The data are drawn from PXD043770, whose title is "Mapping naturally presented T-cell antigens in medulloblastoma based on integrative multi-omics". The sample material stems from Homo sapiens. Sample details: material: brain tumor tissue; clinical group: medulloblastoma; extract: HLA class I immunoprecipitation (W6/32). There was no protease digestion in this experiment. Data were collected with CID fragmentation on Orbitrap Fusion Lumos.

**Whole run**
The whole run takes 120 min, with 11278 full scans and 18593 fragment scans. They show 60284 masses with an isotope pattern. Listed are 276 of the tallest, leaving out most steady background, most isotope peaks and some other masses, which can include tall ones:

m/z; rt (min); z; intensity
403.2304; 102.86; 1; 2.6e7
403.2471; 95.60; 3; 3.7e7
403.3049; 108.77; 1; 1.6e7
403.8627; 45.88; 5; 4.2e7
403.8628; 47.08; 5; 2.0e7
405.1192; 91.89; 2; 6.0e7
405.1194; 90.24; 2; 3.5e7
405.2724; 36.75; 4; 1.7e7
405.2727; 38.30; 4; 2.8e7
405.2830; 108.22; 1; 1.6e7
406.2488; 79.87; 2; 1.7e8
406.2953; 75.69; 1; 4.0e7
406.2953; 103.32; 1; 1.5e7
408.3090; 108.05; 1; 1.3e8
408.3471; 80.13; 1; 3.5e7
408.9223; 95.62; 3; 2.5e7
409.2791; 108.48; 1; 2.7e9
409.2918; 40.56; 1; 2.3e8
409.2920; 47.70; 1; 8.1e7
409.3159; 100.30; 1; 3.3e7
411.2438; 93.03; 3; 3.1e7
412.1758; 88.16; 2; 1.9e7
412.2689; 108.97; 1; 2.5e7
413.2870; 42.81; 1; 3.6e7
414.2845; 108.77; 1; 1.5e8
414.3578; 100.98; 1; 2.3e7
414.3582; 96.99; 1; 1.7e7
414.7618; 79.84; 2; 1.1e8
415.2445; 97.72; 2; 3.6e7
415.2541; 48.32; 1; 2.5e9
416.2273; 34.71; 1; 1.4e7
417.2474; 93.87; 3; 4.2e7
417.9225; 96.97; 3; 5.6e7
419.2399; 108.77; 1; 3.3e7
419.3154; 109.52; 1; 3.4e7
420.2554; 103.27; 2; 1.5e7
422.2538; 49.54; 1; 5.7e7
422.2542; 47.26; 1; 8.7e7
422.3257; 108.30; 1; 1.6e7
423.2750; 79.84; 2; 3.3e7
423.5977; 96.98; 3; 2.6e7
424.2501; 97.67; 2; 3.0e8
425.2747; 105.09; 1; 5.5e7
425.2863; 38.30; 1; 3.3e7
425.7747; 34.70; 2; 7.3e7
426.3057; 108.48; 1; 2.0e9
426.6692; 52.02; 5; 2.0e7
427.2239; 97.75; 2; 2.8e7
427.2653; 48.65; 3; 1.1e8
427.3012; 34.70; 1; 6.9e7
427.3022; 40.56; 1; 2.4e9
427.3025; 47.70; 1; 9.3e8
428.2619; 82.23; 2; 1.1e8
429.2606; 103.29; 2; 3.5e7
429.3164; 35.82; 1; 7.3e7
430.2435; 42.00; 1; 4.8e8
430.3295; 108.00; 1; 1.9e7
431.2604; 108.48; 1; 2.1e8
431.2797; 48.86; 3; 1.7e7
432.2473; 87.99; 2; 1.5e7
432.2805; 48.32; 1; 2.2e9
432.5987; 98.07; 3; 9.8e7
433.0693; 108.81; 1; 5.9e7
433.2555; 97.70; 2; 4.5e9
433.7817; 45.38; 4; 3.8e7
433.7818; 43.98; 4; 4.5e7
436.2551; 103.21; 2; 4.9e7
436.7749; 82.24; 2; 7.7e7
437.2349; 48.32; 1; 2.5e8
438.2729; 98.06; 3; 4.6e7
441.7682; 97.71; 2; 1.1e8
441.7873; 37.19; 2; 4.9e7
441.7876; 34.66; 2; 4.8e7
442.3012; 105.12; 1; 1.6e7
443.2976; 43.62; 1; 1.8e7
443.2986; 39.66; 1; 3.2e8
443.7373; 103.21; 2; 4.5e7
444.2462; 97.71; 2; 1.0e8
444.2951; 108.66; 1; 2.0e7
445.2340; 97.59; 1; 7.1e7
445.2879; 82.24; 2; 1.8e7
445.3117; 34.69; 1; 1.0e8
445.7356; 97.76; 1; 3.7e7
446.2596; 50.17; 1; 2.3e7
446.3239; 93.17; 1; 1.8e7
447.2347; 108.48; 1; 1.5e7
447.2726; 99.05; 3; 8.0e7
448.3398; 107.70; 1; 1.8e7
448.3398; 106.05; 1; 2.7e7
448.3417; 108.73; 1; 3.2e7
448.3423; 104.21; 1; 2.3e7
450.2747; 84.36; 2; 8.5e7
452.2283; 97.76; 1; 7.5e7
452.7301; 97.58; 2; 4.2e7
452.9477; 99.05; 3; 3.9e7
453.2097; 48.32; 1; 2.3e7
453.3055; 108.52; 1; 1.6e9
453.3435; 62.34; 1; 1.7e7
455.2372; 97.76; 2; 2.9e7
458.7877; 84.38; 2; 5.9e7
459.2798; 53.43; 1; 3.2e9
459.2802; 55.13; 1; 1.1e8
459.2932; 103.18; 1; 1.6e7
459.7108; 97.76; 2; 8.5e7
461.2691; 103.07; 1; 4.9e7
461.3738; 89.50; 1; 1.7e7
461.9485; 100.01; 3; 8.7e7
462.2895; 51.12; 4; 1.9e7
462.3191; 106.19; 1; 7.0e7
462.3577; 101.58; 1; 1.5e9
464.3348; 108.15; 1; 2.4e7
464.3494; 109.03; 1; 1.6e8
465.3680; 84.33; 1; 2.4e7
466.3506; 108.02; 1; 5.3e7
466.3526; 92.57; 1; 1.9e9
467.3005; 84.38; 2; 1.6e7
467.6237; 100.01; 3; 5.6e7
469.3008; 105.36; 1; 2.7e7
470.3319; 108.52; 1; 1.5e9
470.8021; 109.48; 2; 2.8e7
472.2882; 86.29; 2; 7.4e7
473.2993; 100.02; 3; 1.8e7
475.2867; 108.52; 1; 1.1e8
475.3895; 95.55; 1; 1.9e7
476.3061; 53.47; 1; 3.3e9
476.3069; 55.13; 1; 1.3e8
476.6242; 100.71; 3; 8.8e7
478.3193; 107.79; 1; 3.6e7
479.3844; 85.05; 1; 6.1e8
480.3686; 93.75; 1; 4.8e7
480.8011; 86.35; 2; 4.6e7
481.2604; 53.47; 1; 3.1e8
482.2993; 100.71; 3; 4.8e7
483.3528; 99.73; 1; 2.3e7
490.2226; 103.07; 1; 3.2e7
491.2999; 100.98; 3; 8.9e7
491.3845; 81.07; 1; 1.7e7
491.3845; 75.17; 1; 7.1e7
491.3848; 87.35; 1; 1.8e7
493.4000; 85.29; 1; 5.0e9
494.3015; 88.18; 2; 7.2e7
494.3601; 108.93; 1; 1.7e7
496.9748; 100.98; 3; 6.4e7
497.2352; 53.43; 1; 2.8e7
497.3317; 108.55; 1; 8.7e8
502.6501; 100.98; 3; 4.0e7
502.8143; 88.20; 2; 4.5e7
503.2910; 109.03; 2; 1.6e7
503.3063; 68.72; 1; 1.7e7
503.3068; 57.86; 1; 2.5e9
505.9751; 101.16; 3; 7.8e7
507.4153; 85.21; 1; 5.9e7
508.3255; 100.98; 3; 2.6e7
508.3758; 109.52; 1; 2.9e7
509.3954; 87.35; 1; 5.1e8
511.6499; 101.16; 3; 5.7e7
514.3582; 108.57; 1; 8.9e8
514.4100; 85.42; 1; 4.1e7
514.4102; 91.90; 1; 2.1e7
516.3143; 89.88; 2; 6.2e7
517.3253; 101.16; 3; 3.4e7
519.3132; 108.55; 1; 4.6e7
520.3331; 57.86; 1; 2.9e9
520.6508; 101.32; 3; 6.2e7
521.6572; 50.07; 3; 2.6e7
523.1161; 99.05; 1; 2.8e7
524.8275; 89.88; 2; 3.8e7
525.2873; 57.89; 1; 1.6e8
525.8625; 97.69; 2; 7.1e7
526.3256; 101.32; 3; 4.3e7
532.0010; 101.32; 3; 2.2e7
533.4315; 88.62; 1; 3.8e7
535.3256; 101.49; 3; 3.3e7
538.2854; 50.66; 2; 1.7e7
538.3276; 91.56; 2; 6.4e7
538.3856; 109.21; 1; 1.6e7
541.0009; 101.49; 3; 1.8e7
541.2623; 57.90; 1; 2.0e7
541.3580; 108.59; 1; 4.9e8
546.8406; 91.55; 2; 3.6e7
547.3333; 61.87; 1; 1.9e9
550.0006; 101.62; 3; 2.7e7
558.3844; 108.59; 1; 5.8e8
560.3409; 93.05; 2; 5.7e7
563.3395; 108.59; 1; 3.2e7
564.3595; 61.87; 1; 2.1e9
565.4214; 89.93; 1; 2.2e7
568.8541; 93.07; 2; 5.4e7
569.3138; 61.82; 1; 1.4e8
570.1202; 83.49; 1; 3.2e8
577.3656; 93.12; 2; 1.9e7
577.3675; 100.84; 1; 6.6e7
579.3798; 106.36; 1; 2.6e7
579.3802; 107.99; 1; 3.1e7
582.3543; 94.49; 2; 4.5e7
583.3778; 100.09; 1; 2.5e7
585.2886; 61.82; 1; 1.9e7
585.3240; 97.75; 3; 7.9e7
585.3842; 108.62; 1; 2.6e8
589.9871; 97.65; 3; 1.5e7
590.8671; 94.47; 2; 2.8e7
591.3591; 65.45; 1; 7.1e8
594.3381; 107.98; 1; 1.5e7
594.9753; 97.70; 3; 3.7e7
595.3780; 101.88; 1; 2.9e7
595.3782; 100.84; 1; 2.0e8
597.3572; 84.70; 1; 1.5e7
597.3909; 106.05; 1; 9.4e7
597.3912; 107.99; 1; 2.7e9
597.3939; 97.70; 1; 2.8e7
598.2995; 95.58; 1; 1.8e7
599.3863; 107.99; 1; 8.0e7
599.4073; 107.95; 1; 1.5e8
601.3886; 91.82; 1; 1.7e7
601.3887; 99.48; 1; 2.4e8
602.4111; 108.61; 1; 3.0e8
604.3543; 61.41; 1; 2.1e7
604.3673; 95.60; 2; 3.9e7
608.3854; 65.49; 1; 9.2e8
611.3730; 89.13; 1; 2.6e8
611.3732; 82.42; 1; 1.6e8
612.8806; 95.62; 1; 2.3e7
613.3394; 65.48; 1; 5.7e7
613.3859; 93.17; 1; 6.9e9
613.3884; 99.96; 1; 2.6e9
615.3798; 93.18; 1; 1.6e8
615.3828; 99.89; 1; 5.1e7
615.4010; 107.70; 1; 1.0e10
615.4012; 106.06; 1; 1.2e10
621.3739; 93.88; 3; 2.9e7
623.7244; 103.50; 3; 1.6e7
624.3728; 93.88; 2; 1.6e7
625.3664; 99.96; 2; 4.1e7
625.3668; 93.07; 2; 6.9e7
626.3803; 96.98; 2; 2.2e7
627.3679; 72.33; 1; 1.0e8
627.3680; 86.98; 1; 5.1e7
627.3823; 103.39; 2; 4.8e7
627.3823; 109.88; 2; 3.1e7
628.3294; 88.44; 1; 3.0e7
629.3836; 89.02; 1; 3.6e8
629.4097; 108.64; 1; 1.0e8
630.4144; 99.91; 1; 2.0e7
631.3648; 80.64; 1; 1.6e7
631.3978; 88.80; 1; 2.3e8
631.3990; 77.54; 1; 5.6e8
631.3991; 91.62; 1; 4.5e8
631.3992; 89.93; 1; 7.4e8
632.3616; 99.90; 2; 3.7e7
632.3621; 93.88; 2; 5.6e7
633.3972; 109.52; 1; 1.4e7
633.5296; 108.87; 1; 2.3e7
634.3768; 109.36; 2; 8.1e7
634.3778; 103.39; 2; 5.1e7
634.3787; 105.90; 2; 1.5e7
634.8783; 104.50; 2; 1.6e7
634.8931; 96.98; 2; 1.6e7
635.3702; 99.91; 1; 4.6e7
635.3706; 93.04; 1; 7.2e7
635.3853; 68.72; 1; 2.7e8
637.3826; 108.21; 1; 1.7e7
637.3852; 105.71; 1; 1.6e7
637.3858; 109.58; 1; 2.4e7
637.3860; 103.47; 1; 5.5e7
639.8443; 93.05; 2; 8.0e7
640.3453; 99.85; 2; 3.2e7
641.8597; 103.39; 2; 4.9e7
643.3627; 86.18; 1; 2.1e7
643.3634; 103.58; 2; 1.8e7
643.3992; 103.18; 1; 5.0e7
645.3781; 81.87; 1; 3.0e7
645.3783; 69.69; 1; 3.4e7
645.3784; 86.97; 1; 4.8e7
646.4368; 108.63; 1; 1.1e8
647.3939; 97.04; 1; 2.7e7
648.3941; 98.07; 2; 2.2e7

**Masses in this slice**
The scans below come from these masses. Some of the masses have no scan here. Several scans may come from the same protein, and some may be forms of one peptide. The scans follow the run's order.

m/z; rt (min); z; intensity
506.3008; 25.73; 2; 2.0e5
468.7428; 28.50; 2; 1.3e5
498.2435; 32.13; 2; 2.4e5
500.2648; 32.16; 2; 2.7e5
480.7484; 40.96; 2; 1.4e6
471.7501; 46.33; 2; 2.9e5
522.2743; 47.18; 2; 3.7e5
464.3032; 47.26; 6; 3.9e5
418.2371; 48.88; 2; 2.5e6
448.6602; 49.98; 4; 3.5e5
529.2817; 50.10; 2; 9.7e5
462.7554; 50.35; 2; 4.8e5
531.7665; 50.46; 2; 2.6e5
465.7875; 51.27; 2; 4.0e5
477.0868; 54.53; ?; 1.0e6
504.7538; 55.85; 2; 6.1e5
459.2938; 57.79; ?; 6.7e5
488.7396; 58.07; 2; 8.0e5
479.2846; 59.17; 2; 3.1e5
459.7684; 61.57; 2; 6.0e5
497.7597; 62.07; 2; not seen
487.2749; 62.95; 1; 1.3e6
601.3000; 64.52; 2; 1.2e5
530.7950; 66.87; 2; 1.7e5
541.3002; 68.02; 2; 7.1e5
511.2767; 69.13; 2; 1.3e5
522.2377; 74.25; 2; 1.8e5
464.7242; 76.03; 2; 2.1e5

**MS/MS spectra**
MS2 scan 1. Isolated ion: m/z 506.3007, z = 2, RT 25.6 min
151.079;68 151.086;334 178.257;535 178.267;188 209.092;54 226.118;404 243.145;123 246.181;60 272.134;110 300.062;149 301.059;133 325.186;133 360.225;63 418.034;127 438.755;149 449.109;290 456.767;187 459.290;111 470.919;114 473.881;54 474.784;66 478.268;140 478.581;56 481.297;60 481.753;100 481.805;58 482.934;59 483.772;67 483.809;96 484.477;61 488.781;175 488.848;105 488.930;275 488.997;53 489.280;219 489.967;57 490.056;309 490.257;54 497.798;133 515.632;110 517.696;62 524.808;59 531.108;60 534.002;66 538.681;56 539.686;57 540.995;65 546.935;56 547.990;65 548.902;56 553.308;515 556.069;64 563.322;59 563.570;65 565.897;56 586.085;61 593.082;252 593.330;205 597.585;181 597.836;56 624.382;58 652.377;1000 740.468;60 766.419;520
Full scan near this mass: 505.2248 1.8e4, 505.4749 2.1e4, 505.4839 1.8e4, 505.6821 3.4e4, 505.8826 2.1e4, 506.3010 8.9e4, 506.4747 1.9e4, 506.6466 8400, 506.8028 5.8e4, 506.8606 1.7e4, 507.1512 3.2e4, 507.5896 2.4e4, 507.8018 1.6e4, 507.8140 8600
Ranking:
1. RDAPIVNKV, probability 98%
Source protein: Fibronectin (FN1, P02751)
Annotated peaks:
246.181	y2 +KV
360.225	y3 +N
459.290	y4 +V
740.468	y7 +API
272.134	b2 +RD
553.308	b5 +API
652.377	b6 +V
766.419	b7 +N
438.755	b8-18^2
624.382	a6

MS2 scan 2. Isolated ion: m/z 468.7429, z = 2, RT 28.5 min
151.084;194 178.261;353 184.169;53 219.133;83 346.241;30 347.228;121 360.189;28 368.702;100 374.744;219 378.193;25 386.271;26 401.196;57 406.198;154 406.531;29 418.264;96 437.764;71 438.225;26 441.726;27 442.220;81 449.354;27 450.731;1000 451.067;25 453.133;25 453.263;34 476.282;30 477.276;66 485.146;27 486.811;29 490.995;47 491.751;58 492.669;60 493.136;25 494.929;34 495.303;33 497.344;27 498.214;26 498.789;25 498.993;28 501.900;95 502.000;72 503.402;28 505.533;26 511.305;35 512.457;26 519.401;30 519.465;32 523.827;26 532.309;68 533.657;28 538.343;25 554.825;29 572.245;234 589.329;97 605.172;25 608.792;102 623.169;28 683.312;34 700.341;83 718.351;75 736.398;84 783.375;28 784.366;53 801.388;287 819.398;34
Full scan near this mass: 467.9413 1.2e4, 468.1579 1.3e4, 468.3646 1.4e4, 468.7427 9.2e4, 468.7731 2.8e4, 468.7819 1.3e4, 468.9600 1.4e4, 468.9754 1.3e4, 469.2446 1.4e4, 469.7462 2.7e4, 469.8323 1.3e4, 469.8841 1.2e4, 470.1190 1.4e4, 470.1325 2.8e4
Ranking:
1. EAFGNAKTV, probability 99%
Source protein: Myosin-9 (MYH9, P35579) (or a close relative)
Annotated peaks:
219.133	y2 +TV
347.228	y3 +K
418.264	y4 +A
532.309	y5 +N
589.329	y6 +G
736.398	y7 +F
368.702	y7^2
718.351	b7
819.398	b8 +T
360.189	y7-17^2
572.245	b6-18
700.341	b7-18
801.388	b8-18
401.196	b8-18^2

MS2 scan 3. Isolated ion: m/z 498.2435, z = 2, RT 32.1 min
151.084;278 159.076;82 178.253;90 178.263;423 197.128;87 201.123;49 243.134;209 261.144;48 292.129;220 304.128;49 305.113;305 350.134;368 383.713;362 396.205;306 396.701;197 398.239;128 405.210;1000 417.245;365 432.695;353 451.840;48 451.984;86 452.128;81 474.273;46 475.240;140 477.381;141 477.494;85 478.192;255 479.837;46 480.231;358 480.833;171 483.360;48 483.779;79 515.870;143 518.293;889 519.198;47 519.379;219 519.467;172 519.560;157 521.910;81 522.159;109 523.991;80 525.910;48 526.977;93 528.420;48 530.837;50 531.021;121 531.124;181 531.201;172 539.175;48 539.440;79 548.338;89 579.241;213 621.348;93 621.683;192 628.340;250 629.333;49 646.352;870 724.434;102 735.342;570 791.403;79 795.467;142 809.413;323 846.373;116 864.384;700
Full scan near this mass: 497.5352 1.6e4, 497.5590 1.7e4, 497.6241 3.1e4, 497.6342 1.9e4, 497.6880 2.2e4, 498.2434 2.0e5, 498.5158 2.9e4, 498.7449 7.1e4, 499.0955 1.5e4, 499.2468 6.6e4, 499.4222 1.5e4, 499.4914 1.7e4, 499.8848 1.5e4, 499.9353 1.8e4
Ranking:
1. DAYQTREI, probability 99%
Source protein: A-kinase anchor protein 9 (AKAP9, Q99996)
Annotated peaks:
261.144	y2 +EI
417.245	y3 +R
518.293	y4 +T
646.352	y5 +Q
809.413	y6 +Y
405.210	y6^2
350.134	b3 +DAY
478.192	b4 +Q
579.241	b5 +T
735.342	b6 +R
864.384	b7 +E
432.695	b7^2
243.134	y2-18
628.340	y5-18
791.403	y6-18
396.205	y6-18^2
396.701	y6-17^2
846.373	b7-18
159.076	a2
292.129	int(YQ)

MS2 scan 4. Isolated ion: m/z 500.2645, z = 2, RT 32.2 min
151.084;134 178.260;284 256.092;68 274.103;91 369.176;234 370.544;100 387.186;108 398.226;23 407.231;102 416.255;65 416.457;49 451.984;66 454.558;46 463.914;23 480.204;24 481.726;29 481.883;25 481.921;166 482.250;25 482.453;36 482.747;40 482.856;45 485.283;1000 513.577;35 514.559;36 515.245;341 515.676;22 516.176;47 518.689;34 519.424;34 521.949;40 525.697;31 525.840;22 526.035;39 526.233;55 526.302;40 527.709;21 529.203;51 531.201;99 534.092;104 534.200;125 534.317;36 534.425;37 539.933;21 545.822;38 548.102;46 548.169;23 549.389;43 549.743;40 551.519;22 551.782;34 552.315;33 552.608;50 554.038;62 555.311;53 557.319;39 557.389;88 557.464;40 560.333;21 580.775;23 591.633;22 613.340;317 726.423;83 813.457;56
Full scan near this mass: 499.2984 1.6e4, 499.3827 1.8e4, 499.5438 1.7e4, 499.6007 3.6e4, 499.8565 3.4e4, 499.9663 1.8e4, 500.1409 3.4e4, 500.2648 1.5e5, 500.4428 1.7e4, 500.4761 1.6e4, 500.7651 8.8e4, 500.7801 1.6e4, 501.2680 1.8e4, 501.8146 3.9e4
Ranking:
1. DASLQPRNV, probability 99%
Source protein: E3 ubiquitin-protein ligase RNF114 (RNF114, Q9Y508)
Annotated peaks:
485.283	y4
613.340	y5 +Q
726.423	y6 +L
813.457	y7 +S
407.231	y7^2
274.103	b3 +DAS
387.186	b4 +L
515.245	b5 +Q
398.226	y7-18^2
256.092	b3-18
369.176	b4-18

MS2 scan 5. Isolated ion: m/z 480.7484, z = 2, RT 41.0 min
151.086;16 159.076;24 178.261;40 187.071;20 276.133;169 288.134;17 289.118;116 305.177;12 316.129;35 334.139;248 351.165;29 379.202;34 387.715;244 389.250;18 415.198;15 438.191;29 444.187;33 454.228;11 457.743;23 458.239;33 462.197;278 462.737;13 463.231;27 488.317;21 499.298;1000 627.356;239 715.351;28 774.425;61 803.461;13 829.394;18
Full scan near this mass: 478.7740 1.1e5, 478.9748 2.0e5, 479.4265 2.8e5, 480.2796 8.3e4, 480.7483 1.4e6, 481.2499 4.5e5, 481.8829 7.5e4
Ranking:
1. EGFQPNRI, probability 98%
Source protein: Fibrillin-3 (FBN3, Q75N90)
Annotated peaks:
499.298	y4
627.356	y5 +Q
774.425	y6 +F
387.715	y6^2
187.071	b2 +EG
334.139	b3 +F
462.197	b4 +Q
829.394	b7 +PNR
415.198	b7^2
379.202	y6-17^2
316.129	b3-18
444.187	b4-18
159.076	a2
276.133	int(FQ)

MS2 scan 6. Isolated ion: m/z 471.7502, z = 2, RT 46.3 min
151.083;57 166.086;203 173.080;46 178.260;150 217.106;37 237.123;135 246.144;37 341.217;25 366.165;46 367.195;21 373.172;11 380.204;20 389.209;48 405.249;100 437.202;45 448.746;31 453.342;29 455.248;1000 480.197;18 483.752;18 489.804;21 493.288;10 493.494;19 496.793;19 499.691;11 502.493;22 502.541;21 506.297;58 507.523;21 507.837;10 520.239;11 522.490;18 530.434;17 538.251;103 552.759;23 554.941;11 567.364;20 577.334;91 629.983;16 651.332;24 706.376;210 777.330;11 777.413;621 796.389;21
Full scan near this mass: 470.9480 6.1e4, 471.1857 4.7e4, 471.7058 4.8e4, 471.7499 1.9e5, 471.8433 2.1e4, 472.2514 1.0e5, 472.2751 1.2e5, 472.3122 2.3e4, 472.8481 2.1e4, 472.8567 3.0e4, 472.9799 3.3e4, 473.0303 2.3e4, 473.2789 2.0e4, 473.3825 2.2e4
Ranking:
1. KYLTAEAF, probability 99%
Source protein: Fascin (FSCN1, Q16658)
Annotated peaks:
166.086	y1 +F
237.123	y2 +A
366.165	y3 +E
437.202	y4 +A
538.251	y5 +T
651.332	y6 +L
405.249	b3 +KYL
506.297	b4 +T
577.334	b5 +A
706.376	b6 +E
777.413	b7 +A
389.209	b7^2
520.239	y5-18
796.389	y7-18
380.204	b7-18^2
373.172	int(TAEA)

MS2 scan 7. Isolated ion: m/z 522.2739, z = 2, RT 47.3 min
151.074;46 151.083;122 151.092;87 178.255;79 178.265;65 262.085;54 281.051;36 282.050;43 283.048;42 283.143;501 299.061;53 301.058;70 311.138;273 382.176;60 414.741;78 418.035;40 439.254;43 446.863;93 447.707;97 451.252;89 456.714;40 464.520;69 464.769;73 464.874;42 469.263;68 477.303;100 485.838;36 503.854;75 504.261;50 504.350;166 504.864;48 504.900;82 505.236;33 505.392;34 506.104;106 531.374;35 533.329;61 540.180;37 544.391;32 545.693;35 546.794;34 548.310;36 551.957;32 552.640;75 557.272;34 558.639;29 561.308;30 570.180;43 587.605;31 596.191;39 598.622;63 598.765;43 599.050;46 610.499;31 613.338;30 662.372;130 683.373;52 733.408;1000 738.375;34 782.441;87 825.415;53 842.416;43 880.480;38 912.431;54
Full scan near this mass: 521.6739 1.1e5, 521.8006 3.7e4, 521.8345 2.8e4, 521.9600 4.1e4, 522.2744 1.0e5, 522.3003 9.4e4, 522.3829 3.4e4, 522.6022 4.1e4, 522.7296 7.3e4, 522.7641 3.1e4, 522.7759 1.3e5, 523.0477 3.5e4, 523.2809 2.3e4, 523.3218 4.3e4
Ranking:
1. YFAEKVSSL, probability 99%
Source protein: Cysteine-rich protein 2 (CRIP2, P52943)
Annotated peaks:
533.329	y5
662.372	y6 +E
733.408	y7 +A
880.480	y8 +F
311.138	b2 +YF
382.176	b3 +A
738.375	b6 +EKV
825.415	b7 +S
283.143	a2

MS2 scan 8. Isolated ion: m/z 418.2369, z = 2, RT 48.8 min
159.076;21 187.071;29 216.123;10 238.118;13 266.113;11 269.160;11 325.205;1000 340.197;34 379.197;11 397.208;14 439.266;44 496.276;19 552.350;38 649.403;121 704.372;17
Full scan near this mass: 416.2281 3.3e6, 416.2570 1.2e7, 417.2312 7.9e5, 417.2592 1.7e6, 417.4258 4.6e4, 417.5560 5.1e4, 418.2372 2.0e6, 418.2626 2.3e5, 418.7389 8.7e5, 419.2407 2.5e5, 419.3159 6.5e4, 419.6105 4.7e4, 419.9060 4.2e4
Ranking:
1. DAPIVAHL, probability 99%
Source protein: Carnitine O-palmitoyltransferase 1, liver isoform (CPT1A, P50416)
Annotated peaks:
269.160	y2 +HL
340.197	y3 +A
439.266	y4 +V
552.350	y5 +I
649.403	y6 +P
325.205	y6^2
187.071	b2 +DA
397.208	b4 +PI
496.276	b5 +V
704.372	b7 +AH
266.113	b3-18
379.197	b4-18
159.076	a2

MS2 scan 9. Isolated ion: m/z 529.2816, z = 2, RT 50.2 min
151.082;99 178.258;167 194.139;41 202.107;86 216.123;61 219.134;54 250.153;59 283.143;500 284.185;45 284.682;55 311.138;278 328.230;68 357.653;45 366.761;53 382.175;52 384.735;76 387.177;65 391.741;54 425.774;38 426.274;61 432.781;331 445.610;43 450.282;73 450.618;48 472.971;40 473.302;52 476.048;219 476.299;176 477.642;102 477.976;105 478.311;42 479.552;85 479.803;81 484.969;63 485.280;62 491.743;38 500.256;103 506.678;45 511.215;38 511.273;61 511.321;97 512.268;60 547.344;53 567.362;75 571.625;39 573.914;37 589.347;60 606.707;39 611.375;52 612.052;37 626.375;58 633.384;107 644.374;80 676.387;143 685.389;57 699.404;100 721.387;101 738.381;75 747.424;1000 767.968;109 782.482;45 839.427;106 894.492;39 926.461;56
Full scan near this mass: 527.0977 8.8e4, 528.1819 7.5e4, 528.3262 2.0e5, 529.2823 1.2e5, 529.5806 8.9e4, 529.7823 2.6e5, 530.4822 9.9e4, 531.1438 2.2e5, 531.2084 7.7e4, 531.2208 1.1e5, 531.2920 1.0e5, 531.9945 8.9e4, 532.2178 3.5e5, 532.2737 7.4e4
Ranking:
1. YFAEKVTSL, probability 99%
Source protein: Cysteine-rich protein 2 (CRIP2, P52943)
Annotated peaks:
219.134	y2 +SL
547.344	y5 +KVT
676.387	y6 +E
747.424	y7 +A
894.492	y8 +F
311.138	b2 +YF
382.175	b3 +A
511.215	b4 +E
738.381	b6 +KV
839.427	b7 +T
926.461	b8 +S
283.143	a2

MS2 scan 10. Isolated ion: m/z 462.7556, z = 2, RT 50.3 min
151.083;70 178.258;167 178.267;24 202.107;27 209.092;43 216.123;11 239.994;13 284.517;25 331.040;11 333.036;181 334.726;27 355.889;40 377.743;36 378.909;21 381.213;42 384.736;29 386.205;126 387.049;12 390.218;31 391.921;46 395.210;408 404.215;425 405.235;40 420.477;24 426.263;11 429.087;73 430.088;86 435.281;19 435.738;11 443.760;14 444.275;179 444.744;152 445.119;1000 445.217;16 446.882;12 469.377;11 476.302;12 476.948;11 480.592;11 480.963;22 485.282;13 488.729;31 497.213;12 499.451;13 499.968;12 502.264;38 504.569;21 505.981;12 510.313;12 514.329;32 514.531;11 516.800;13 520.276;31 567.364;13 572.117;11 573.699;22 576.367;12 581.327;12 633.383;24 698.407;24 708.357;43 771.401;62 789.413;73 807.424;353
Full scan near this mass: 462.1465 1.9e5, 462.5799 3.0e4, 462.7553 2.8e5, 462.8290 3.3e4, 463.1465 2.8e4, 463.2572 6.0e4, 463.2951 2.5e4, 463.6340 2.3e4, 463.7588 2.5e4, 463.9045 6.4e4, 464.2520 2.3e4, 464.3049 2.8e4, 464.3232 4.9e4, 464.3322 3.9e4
Ranking:
1. EPPPVSTVV, probability 85%
Source protein: Tensin-3 (TNS3, Q68CZ2)
Annotated peaks:
405.235	y4
698.407	y7 +PPV
520.276	b5
708.357	b7 +ST
807.424	b8 +V
209.092	b2-18
502.264	b5-18
789.413	b8-18

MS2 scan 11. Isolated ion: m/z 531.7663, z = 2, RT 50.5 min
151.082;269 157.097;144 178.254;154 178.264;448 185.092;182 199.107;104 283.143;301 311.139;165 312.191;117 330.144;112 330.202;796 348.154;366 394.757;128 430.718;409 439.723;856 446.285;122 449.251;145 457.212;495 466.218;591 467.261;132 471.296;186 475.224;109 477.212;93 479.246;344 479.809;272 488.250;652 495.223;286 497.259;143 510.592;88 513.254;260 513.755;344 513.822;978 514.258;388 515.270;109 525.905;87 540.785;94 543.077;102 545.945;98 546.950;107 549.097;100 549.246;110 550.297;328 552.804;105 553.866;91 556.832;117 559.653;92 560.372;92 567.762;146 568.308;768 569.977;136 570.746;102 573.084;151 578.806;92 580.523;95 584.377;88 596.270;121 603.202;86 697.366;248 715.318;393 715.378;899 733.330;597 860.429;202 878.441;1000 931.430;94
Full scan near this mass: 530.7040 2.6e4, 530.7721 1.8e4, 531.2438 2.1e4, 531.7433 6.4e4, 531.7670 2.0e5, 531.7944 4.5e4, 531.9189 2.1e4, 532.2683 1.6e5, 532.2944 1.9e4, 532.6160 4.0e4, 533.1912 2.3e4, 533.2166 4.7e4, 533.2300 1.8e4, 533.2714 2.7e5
Ranking:
1. SPYFTHPTI, probability 99%
Source protein: Nuclear factor 1 X-type (NFIX, Q14938)
Annotated peaks:
330.202	y3 +PTI
467.261	y4 +H
568.308	y5 +T
715.378	y6 +F
878.441	y7 +Y
439.723	y7^2
488.250	y8^2 +P
185.092	b2 +SP
348.154	b3 +Y
495.223	b4 +F
596.270	b5 +T
733.330	b6 +H
931.430	b8 +PT
466.218	b8^2
312.191	y3-18
449.251	y4-18
550.297	y5-18
697.366	y6-18
860.429	y7-18
430.718	y7-18^2
479.246	y8-18^2
330.144	b3-18
477.212	b4-18
715.318	b6-18
457.212	b8-18^2
157.097	a2
199.107	int(PT)
283.143	int(YF-28)
311.139	int(YF)
549.246	int(YFTH)

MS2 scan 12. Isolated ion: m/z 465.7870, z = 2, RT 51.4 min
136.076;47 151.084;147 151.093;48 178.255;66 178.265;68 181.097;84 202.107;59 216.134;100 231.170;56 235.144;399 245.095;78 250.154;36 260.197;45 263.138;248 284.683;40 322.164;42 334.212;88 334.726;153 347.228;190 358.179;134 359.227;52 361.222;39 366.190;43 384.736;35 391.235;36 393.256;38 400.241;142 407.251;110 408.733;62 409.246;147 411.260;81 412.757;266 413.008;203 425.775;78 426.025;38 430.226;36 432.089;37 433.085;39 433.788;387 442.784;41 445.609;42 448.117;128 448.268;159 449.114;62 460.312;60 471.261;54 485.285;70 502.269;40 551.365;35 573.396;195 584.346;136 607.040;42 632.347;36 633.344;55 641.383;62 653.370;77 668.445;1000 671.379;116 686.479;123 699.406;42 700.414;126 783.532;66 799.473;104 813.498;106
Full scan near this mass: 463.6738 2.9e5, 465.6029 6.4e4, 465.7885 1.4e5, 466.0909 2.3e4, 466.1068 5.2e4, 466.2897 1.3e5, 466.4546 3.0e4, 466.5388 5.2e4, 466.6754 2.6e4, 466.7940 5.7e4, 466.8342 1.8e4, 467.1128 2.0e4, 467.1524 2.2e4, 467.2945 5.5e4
Ranking:
1. M[+15.9949]PILISKI, probability 99%
Source protein: Beta-1-syntrophin (SNTB1, Q13884) (or a close relative)
Annotated peaks:
260.197	y2 +KI
347.228	y3 +S
460.312	y4 +I
573.396	y5 +L
686.479	y6 +I
783.532	y7 +P
245.095	b2 +M[+15.9949]P
358.179	b3 +I
471.261	b4 +L
584.346	b5 +I
671.379	b6 +S
799.473	b7 +K
400.241	b7^2
181.097	b2-64
653.370	b6-18
391.235	b7-18^2
433.788	prec-64^2

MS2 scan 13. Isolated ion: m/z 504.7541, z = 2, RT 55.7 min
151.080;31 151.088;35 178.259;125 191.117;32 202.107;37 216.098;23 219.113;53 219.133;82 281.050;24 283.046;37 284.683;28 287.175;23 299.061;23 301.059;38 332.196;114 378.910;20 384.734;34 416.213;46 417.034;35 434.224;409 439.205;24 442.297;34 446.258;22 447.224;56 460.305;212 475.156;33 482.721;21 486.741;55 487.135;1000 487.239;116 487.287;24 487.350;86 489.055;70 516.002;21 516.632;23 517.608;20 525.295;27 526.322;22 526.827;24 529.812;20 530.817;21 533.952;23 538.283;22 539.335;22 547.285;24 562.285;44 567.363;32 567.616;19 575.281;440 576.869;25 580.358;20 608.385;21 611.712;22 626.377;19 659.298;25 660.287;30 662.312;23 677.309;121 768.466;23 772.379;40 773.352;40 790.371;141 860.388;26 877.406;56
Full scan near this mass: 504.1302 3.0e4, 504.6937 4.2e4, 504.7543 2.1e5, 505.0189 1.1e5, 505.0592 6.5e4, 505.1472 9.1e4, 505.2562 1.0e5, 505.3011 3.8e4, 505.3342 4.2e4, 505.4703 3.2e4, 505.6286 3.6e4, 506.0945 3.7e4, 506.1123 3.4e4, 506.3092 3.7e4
Ranking:
1. AFIDQSQSL, probability 99%
Source protein: Ribonucleoside-diphosphate reductase large subunit (RRM1, P23921)
Annotated peaks:
219.133	y2 +SL
434.224	y4 +SQ
562.285	y5 +Q
677.309	y6 +D
219.113	b2 +AF
332.196	b3 +I
447.224	b4 +D
575.281	b5 +Q
662.312	b6 +S
790.371	b7 +Q
877.406	b8 +S
416.213	y4-18
659.298	y6-18
660.287	y6-17
772.379	y7-18
773.352	b7-17
191.117	a2
547.285	a5
216.098	int(QS)

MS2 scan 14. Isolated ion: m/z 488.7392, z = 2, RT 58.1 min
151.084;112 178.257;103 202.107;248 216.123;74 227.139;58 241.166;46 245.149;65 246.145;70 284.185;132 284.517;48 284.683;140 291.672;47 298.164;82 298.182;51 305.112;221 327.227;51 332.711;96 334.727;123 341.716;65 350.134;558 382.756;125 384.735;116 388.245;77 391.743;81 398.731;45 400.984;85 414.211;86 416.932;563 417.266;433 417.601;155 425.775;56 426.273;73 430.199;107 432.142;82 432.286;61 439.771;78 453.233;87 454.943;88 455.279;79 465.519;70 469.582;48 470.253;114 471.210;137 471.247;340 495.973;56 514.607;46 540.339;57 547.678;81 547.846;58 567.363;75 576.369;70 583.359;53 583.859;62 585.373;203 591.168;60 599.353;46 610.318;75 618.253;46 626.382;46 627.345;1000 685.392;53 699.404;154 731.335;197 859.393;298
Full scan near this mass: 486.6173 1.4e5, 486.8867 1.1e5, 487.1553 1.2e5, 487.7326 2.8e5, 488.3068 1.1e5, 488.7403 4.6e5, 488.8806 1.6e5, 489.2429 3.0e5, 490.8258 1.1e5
Ranking:
1. DAYPNGLQV, probability 98%
Source protein: Endothelin-converting enzyme 1 (ECE1, P42892)
Annotated peaks:
246.145	y2 +QV
627.345	y6
350.134	b3 +DAY
618.253	b6 +PNG
731.335	b7 +L
859.393	b8 +Q
610.318	y6-17

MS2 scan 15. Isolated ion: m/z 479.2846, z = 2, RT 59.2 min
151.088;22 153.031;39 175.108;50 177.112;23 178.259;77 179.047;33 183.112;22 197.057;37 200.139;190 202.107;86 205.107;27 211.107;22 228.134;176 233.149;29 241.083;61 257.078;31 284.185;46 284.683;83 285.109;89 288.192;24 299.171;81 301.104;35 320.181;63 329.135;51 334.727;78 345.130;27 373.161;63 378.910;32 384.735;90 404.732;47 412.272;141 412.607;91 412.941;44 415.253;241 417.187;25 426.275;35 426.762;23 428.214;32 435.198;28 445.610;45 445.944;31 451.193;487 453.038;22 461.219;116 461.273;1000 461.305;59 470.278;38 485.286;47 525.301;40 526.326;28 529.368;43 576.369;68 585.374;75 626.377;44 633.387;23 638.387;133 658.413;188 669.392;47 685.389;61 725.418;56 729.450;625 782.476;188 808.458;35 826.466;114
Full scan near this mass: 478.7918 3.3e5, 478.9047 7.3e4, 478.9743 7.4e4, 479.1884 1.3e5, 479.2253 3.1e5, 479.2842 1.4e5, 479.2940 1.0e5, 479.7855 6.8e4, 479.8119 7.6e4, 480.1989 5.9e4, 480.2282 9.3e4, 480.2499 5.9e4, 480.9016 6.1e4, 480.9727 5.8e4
Ranking:
1. IPVSQISTI, probability 50%
2. KGEPILSTI, probability 30%
3. PNVTILSTL, probability 10%
The evidence is split between these peptides.
Source protein: mRNA export factor GLE1 (GLE1, Q53GS7), if the peptide is right
Annotated peaks under the best match:
233.149	y2 +TI
320.181	y3 +S
525.301	b5
638.387	b6 +I
725.418	b7 +S
826.466	b8 +T
415.253	y4-18
808.458	b8-18
470.278	prec-18^2
Probable co-eluting peptide: NLAEKLIGV (2+, m/z 478.79): y2 175.108, b2 228.134, y3 288.192, b3 299.171, b4 428.214, y5 529.368, y6 658.413, b6 669.392, y7 729.450, b7 782.476

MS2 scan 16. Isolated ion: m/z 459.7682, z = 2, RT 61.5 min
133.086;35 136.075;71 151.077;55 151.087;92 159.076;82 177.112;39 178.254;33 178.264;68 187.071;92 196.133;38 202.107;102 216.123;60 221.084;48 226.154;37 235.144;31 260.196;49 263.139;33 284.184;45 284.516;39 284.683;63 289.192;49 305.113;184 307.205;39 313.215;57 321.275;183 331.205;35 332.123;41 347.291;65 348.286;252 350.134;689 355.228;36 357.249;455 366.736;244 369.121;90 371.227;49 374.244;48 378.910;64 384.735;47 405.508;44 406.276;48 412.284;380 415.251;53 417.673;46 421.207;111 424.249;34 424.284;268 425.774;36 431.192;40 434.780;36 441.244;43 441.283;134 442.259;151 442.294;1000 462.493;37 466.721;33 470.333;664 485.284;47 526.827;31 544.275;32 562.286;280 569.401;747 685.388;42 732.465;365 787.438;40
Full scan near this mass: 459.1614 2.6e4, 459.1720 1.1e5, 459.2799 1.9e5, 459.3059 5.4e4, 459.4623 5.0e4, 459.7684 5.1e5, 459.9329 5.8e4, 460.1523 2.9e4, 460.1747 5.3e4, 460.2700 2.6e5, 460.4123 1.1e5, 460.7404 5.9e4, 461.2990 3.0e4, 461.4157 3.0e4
Ranking:
1. DAYVLPKL, probability 99%
Source protein: Small ribosomal subunit protein eS26 (RPS26, P62854) (or a close relative)
Annotated peaks:
260.196	y2 +KL
357.249	y3 +P
470.333	y4 +L
569.401	y5 +V
732.465	y6 +Y
366.736	y6^2
187.071	b2 +DA
350.134	b3 +Y
562.286	b5 +VL
787.438	b7 +PK
332.123	b3-18
431.192	b4-18
544.275	b5-18
159.076	a2
226.154	int(PK)
235.144	int(YV-28)
263.139	int(YV)
136.075	Y immonium

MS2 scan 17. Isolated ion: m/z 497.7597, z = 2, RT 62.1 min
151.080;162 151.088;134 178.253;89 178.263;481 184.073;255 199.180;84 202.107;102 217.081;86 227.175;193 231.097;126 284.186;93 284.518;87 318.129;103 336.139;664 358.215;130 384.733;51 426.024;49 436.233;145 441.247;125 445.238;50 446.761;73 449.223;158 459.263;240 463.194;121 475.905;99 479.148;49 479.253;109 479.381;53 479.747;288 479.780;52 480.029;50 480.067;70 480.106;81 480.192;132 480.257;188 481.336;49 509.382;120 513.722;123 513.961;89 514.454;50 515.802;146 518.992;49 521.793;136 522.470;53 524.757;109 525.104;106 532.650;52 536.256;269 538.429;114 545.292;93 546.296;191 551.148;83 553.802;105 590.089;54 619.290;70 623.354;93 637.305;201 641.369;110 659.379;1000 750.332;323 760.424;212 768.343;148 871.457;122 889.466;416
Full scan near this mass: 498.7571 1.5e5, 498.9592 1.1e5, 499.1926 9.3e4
Ranking:
1. LLMTSLTES, probability 99%
Source protein: Leucine-rich repeat neuronal protein 1 (LRRN1, Q6UXK5)
Annotated peaks:
336.139	y3 +TES
449.223	y4 +L
536.256	y5 +S
637.305	y6 +T
768.343	y7 +M
227.175	b2 +LL
358.215	b3 +M
459.263	b4 +T
546.296	b5 +S
659.379	b6 +L
760.424	b7 +T
889.466	b8 +E
217.081	y2-18
318.129	y3-18
619.290	y6-18
750.332	y7-18
641.369	b6-18
871.457	b8-18
199.180	a2
231.097	int(TE)

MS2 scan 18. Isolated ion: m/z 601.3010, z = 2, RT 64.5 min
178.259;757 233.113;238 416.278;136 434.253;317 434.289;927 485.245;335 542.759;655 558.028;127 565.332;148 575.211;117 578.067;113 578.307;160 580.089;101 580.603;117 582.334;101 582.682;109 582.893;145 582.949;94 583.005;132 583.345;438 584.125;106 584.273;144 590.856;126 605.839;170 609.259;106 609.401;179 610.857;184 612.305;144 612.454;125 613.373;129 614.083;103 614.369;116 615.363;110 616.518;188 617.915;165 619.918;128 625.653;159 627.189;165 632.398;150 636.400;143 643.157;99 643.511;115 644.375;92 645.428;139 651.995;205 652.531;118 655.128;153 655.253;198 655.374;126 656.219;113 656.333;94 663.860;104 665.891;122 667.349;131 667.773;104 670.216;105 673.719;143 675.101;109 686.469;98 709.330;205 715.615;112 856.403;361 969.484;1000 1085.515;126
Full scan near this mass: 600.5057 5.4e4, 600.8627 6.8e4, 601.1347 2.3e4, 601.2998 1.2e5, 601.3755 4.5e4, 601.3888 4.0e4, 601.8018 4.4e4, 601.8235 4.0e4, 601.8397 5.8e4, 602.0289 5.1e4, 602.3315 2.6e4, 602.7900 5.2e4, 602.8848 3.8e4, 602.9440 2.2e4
Ranking:
1. RM[+15.9949]IEYFIDV, probability 98%
Source protein: Ras-GEF domain-containing family member 1B (RASGEF1B, Q0VAM2)
Annotated peaks:
233.113	y2 +DV
656.333	y5 +YFI
709.330	b5
856.403	b6 +F
969.484	b7 +I
485.245	b7^2
542.759	b8^2 +D

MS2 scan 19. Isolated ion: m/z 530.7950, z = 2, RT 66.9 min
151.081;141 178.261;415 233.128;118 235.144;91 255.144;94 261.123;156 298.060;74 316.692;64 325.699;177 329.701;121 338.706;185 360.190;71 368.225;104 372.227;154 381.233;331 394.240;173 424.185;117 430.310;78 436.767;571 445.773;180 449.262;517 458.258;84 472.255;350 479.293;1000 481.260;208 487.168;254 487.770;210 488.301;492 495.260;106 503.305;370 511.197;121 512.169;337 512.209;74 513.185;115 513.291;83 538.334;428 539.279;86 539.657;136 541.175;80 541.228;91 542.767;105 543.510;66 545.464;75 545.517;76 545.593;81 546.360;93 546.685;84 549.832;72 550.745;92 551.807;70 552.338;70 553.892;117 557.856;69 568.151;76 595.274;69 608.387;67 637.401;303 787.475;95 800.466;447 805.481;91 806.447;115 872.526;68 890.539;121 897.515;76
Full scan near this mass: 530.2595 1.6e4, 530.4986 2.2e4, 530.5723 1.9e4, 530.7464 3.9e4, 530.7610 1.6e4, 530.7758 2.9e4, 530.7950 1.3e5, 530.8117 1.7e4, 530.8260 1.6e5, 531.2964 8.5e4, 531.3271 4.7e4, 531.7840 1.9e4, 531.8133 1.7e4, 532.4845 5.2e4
Ranking:
1. YPYVGILHV, probability 99%
Source protein: LEM domain-containing protein 2 (LEMD2, Q8NC56)
Annotated peaks:
255.144	y2 +HV
368.225	y3 +L
538.334	y5 +GI
637.401	y6 +V
800.466	y7 +Y
897.515	y8 +P
449.262	y8^2
261.123	b2 +YP
424.185	b3 +Y
806.447	b7
472.255	b8^2 +H
233.128	a2
360.190	int(PYV)

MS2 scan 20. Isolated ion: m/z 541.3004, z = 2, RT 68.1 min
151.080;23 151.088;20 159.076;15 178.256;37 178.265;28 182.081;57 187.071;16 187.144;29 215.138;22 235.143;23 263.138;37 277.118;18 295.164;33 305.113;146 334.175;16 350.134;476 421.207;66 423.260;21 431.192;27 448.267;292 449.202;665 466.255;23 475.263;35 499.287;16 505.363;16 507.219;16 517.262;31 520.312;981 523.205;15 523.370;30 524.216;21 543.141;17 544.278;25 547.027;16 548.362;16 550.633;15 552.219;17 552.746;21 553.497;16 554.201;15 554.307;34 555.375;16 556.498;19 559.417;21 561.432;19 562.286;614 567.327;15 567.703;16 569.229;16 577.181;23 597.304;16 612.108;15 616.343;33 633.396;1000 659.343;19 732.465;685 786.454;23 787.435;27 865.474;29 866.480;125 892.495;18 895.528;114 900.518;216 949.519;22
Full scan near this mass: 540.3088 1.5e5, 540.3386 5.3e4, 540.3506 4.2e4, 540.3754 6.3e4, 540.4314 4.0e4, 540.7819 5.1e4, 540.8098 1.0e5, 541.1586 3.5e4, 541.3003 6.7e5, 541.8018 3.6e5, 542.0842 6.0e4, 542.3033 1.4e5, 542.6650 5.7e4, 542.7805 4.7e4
Compared with scan 16, this peptide measures about 163.06 Da heavier. Shared peaks include that scan's b2, b3, b5 and b7. Shifted by that mass: scan 16's y2 to 423.260 (y3 here), y3 to 520.312 (y4 here), y4 to 633.396 (y5 here), y5 to 732.465 (y6 here), y6 to 895.528 (y7 here).
Ranking:
1. DAYVLPKLY, probability 99%
Source protein: Small ribosomal subunit protein eS26 (RPS26, P62854) (or a close relative)
Annotated peaks:
182.081	y1 +Y
295.164	y2 +L
423.260	y3 +K
520.312	y4 +P
633.396	y5 +L
732.465	y6 +V
895.528	y7 +Y
448.267	y7^2
187.071	b2 +DA
350.134	b3 +Y
449.202	b4 +V
562.286	b5 +L
659.343	b6 +P
787.435	b7 +K
900.518	b8 +L
431.192	b4-18
544.278	b5-18
159.076	a2
421.207	a4
235.143	int(YV-28)
263.138	int(YV)
334.175	int(AYV)

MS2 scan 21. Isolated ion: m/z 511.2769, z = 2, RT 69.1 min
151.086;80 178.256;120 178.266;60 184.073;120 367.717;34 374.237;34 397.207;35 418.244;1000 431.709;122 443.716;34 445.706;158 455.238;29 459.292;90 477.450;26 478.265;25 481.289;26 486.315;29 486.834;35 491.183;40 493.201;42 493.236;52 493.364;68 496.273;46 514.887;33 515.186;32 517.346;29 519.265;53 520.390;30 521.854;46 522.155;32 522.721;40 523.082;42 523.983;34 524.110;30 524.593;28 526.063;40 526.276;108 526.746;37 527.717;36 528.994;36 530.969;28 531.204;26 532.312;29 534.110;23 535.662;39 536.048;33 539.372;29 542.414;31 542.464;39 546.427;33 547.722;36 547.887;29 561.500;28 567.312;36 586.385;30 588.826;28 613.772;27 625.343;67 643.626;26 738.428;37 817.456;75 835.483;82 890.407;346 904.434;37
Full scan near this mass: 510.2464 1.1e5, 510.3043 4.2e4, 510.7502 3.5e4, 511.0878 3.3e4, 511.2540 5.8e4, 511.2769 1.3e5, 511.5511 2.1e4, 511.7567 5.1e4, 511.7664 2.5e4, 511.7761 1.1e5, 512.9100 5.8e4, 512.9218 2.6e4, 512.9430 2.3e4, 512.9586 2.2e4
Compared with scan 8, this peptide measures about 186.08 Da heavier. The peaks in common include that scan's b4 and b5. Moved by the same mass: scan 8's y2 to 455.238 (y3 here), y3 to 526.276 (y4 here), y4 to 625.343 (y5 here), y5 to 738.428 (y6 here), y6 to 835.483 (y7 here).
Ranking:
1. DAPIVAHLW, probability 99%
Source protein: Carnitine O-palmitoyltransferase 1, liver isoform (CPT1A, P50416)
Annotated peaks:
455.238	y3 +HLW
526.276	y4 +A
625.343	y5 +V
738.428	y6 +I
835.483	y7 +P
418.244	y7^2
397.207	b4
496.273	b5 +V
567.312	b6 +A
817.456	b8 +HL
478.265	b5-18

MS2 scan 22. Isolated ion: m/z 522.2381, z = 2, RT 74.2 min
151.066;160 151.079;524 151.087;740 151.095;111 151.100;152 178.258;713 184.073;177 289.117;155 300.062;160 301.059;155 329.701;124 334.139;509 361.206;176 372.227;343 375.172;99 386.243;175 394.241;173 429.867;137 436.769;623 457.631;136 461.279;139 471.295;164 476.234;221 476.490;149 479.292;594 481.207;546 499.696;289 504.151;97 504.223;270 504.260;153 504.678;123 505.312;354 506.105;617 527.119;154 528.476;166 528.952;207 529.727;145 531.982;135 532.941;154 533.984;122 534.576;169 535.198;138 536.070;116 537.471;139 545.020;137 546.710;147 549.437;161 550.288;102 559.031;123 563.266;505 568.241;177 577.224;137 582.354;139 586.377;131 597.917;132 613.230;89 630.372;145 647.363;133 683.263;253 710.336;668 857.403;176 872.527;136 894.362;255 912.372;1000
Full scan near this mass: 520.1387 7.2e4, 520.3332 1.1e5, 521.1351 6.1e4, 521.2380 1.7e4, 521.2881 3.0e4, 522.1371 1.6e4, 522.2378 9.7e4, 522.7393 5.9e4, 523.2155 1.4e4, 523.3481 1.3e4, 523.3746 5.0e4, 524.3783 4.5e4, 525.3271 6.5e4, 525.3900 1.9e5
Ranking:
1. DAFFSDTQI, probability 99%
Source protein: DmX-like protein 2 (DMXL2, Q8TDJ6)
Annotated peaks:
361.206	y3 +TQI
476.234	y4 +D
563.266	y5 +S
710.336	y6 +F
857.403	y7 +F
334.139	b3 +DAF
481.207	b4 +F
568.241	b5 +S
683.263	b6 +D
912.372	b8 +TQ
894.362	b8-18

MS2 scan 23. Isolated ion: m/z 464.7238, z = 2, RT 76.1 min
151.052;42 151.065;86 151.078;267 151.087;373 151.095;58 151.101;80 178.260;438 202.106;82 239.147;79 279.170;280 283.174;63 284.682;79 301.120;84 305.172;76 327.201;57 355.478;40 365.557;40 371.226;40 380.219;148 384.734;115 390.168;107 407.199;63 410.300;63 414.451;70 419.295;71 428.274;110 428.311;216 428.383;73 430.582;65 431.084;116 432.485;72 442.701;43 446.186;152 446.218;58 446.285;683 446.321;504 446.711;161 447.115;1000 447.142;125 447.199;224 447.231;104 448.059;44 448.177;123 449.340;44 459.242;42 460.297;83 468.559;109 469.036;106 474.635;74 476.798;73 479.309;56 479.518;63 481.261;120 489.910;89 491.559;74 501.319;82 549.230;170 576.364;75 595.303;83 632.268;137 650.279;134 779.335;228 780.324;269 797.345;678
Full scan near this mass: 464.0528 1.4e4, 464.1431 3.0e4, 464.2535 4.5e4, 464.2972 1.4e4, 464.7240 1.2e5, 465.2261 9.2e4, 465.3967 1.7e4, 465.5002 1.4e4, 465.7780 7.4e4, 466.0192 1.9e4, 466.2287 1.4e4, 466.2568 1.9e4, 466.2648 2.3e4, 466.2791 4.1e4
Ranking:
1. DAFNTTFI, probability 60%
Source protein: Ras-related protein Rab-8B (RAB8B, Q92930) (or a close relative), if the peptide is right
Annotated peaks:
279.170	y2 +FI
380.219	y3 +T
481.261	y4 +T
595.303	y5 +N
448.177	b4
549.230	b5 +T
650.279	b6 +T
797.345	b7 +F
632.268	b6-18
779.335	b7-18
780.324	b7-17

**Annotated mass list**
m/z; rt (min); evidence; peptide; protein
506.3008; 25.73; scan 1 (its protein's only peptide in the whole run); RDAPIVNKV; FN1 (rests on one peptide)
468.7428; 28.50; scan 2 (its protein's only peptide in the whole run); EAFGNAKTV; MYH9 (or a close relative) (rests on one peptide)
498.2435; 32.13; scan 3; DAYQTREI; AKAP9
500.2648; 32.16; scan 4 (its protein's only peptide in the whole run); DASLQPRNV; RNF114 (rests on one peptide)
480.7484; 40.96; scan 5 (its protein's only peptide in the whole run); EGFQPNRI; FBN3 (rests on one peptide)
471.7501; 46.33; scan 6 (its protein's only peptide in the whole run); KYLTAEAF; FSCN1 (rests on one peptide)
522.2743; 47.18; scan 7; YFAEKVSSL; CRIP2
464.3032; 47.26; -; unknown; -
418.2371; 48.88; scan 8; DAPIVAHL; CPT1A
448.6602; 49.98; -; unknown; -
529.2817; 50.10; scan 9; YFAEKVTSL; CRIP2
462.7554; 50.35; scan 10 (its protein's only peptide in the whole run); EPPPVSTVV; TNS3 (rests on one peptide)
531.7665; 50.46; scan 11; SPYFTHPTI; NFIX
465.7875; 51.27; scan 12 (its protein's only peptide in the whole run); M[+15.9949]PILISKI; SNTB1 (or a close relative) (rests on one peptide)
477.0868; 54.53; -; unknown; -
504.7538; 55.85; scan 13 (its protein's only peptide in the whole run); AFIDQSQSL; RRM1 (rests on one peptide)
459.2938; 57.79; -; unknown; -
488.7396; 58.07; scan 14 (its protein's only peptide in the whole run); DAYPNGLQV; ECE1 (rests on one peptide)
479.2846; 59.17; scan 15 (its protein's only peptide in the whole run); IPVSQISTI (uncertain); GLE1, if the peptide is right (rests on one peptide)
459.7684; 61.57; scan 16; DAYVLPKL; RPS26 (or a close relative)
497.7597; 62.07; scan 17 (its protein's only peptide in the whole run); LLMTSLTES; LRRN1 (rests on one peptide)
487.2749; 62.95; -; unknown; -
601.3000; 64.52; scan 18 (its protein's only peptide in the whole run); RM[+15.9949]IEYFIDV; RASGEF1B (rests on one peptide)
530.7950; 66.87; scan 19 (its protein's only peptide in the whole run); YPYVGILHV; LEMD2 (rests on one peptide)
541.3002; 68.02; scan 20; DAYVLPKLY; RPS26 (or a close relative)
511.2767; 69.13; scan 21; DAPIVAHLW; CPT1A
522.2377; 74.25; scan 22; DAFFSDTQI; DMXL2
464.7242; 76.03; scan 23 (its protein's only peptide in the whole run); DAFNTTFI (uncertain); RAB8B (or a close relative), if the peptide is right (rests on one peptide)

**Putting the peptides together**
- Scans 7 and 9: 2 peptides of Cysteine-rich protein 2 (CRIP2, P52943). These scans cover residues 13-21 and 134-142 of its 208 residues.
- Scans 8 and 21: 2 peptides of Carnitine O-palmitoyltransferase 1, liver isoform (CPT1A, P50416). These scans cover residues 477-485 of its 773 residues.
- Scans 16 and 20: 2 peptides of Small ribosomal subunit protein eS26 (RPS26, P62854). These scans cover residues 60-68 of its 115 residues. Each could also come from a close relative.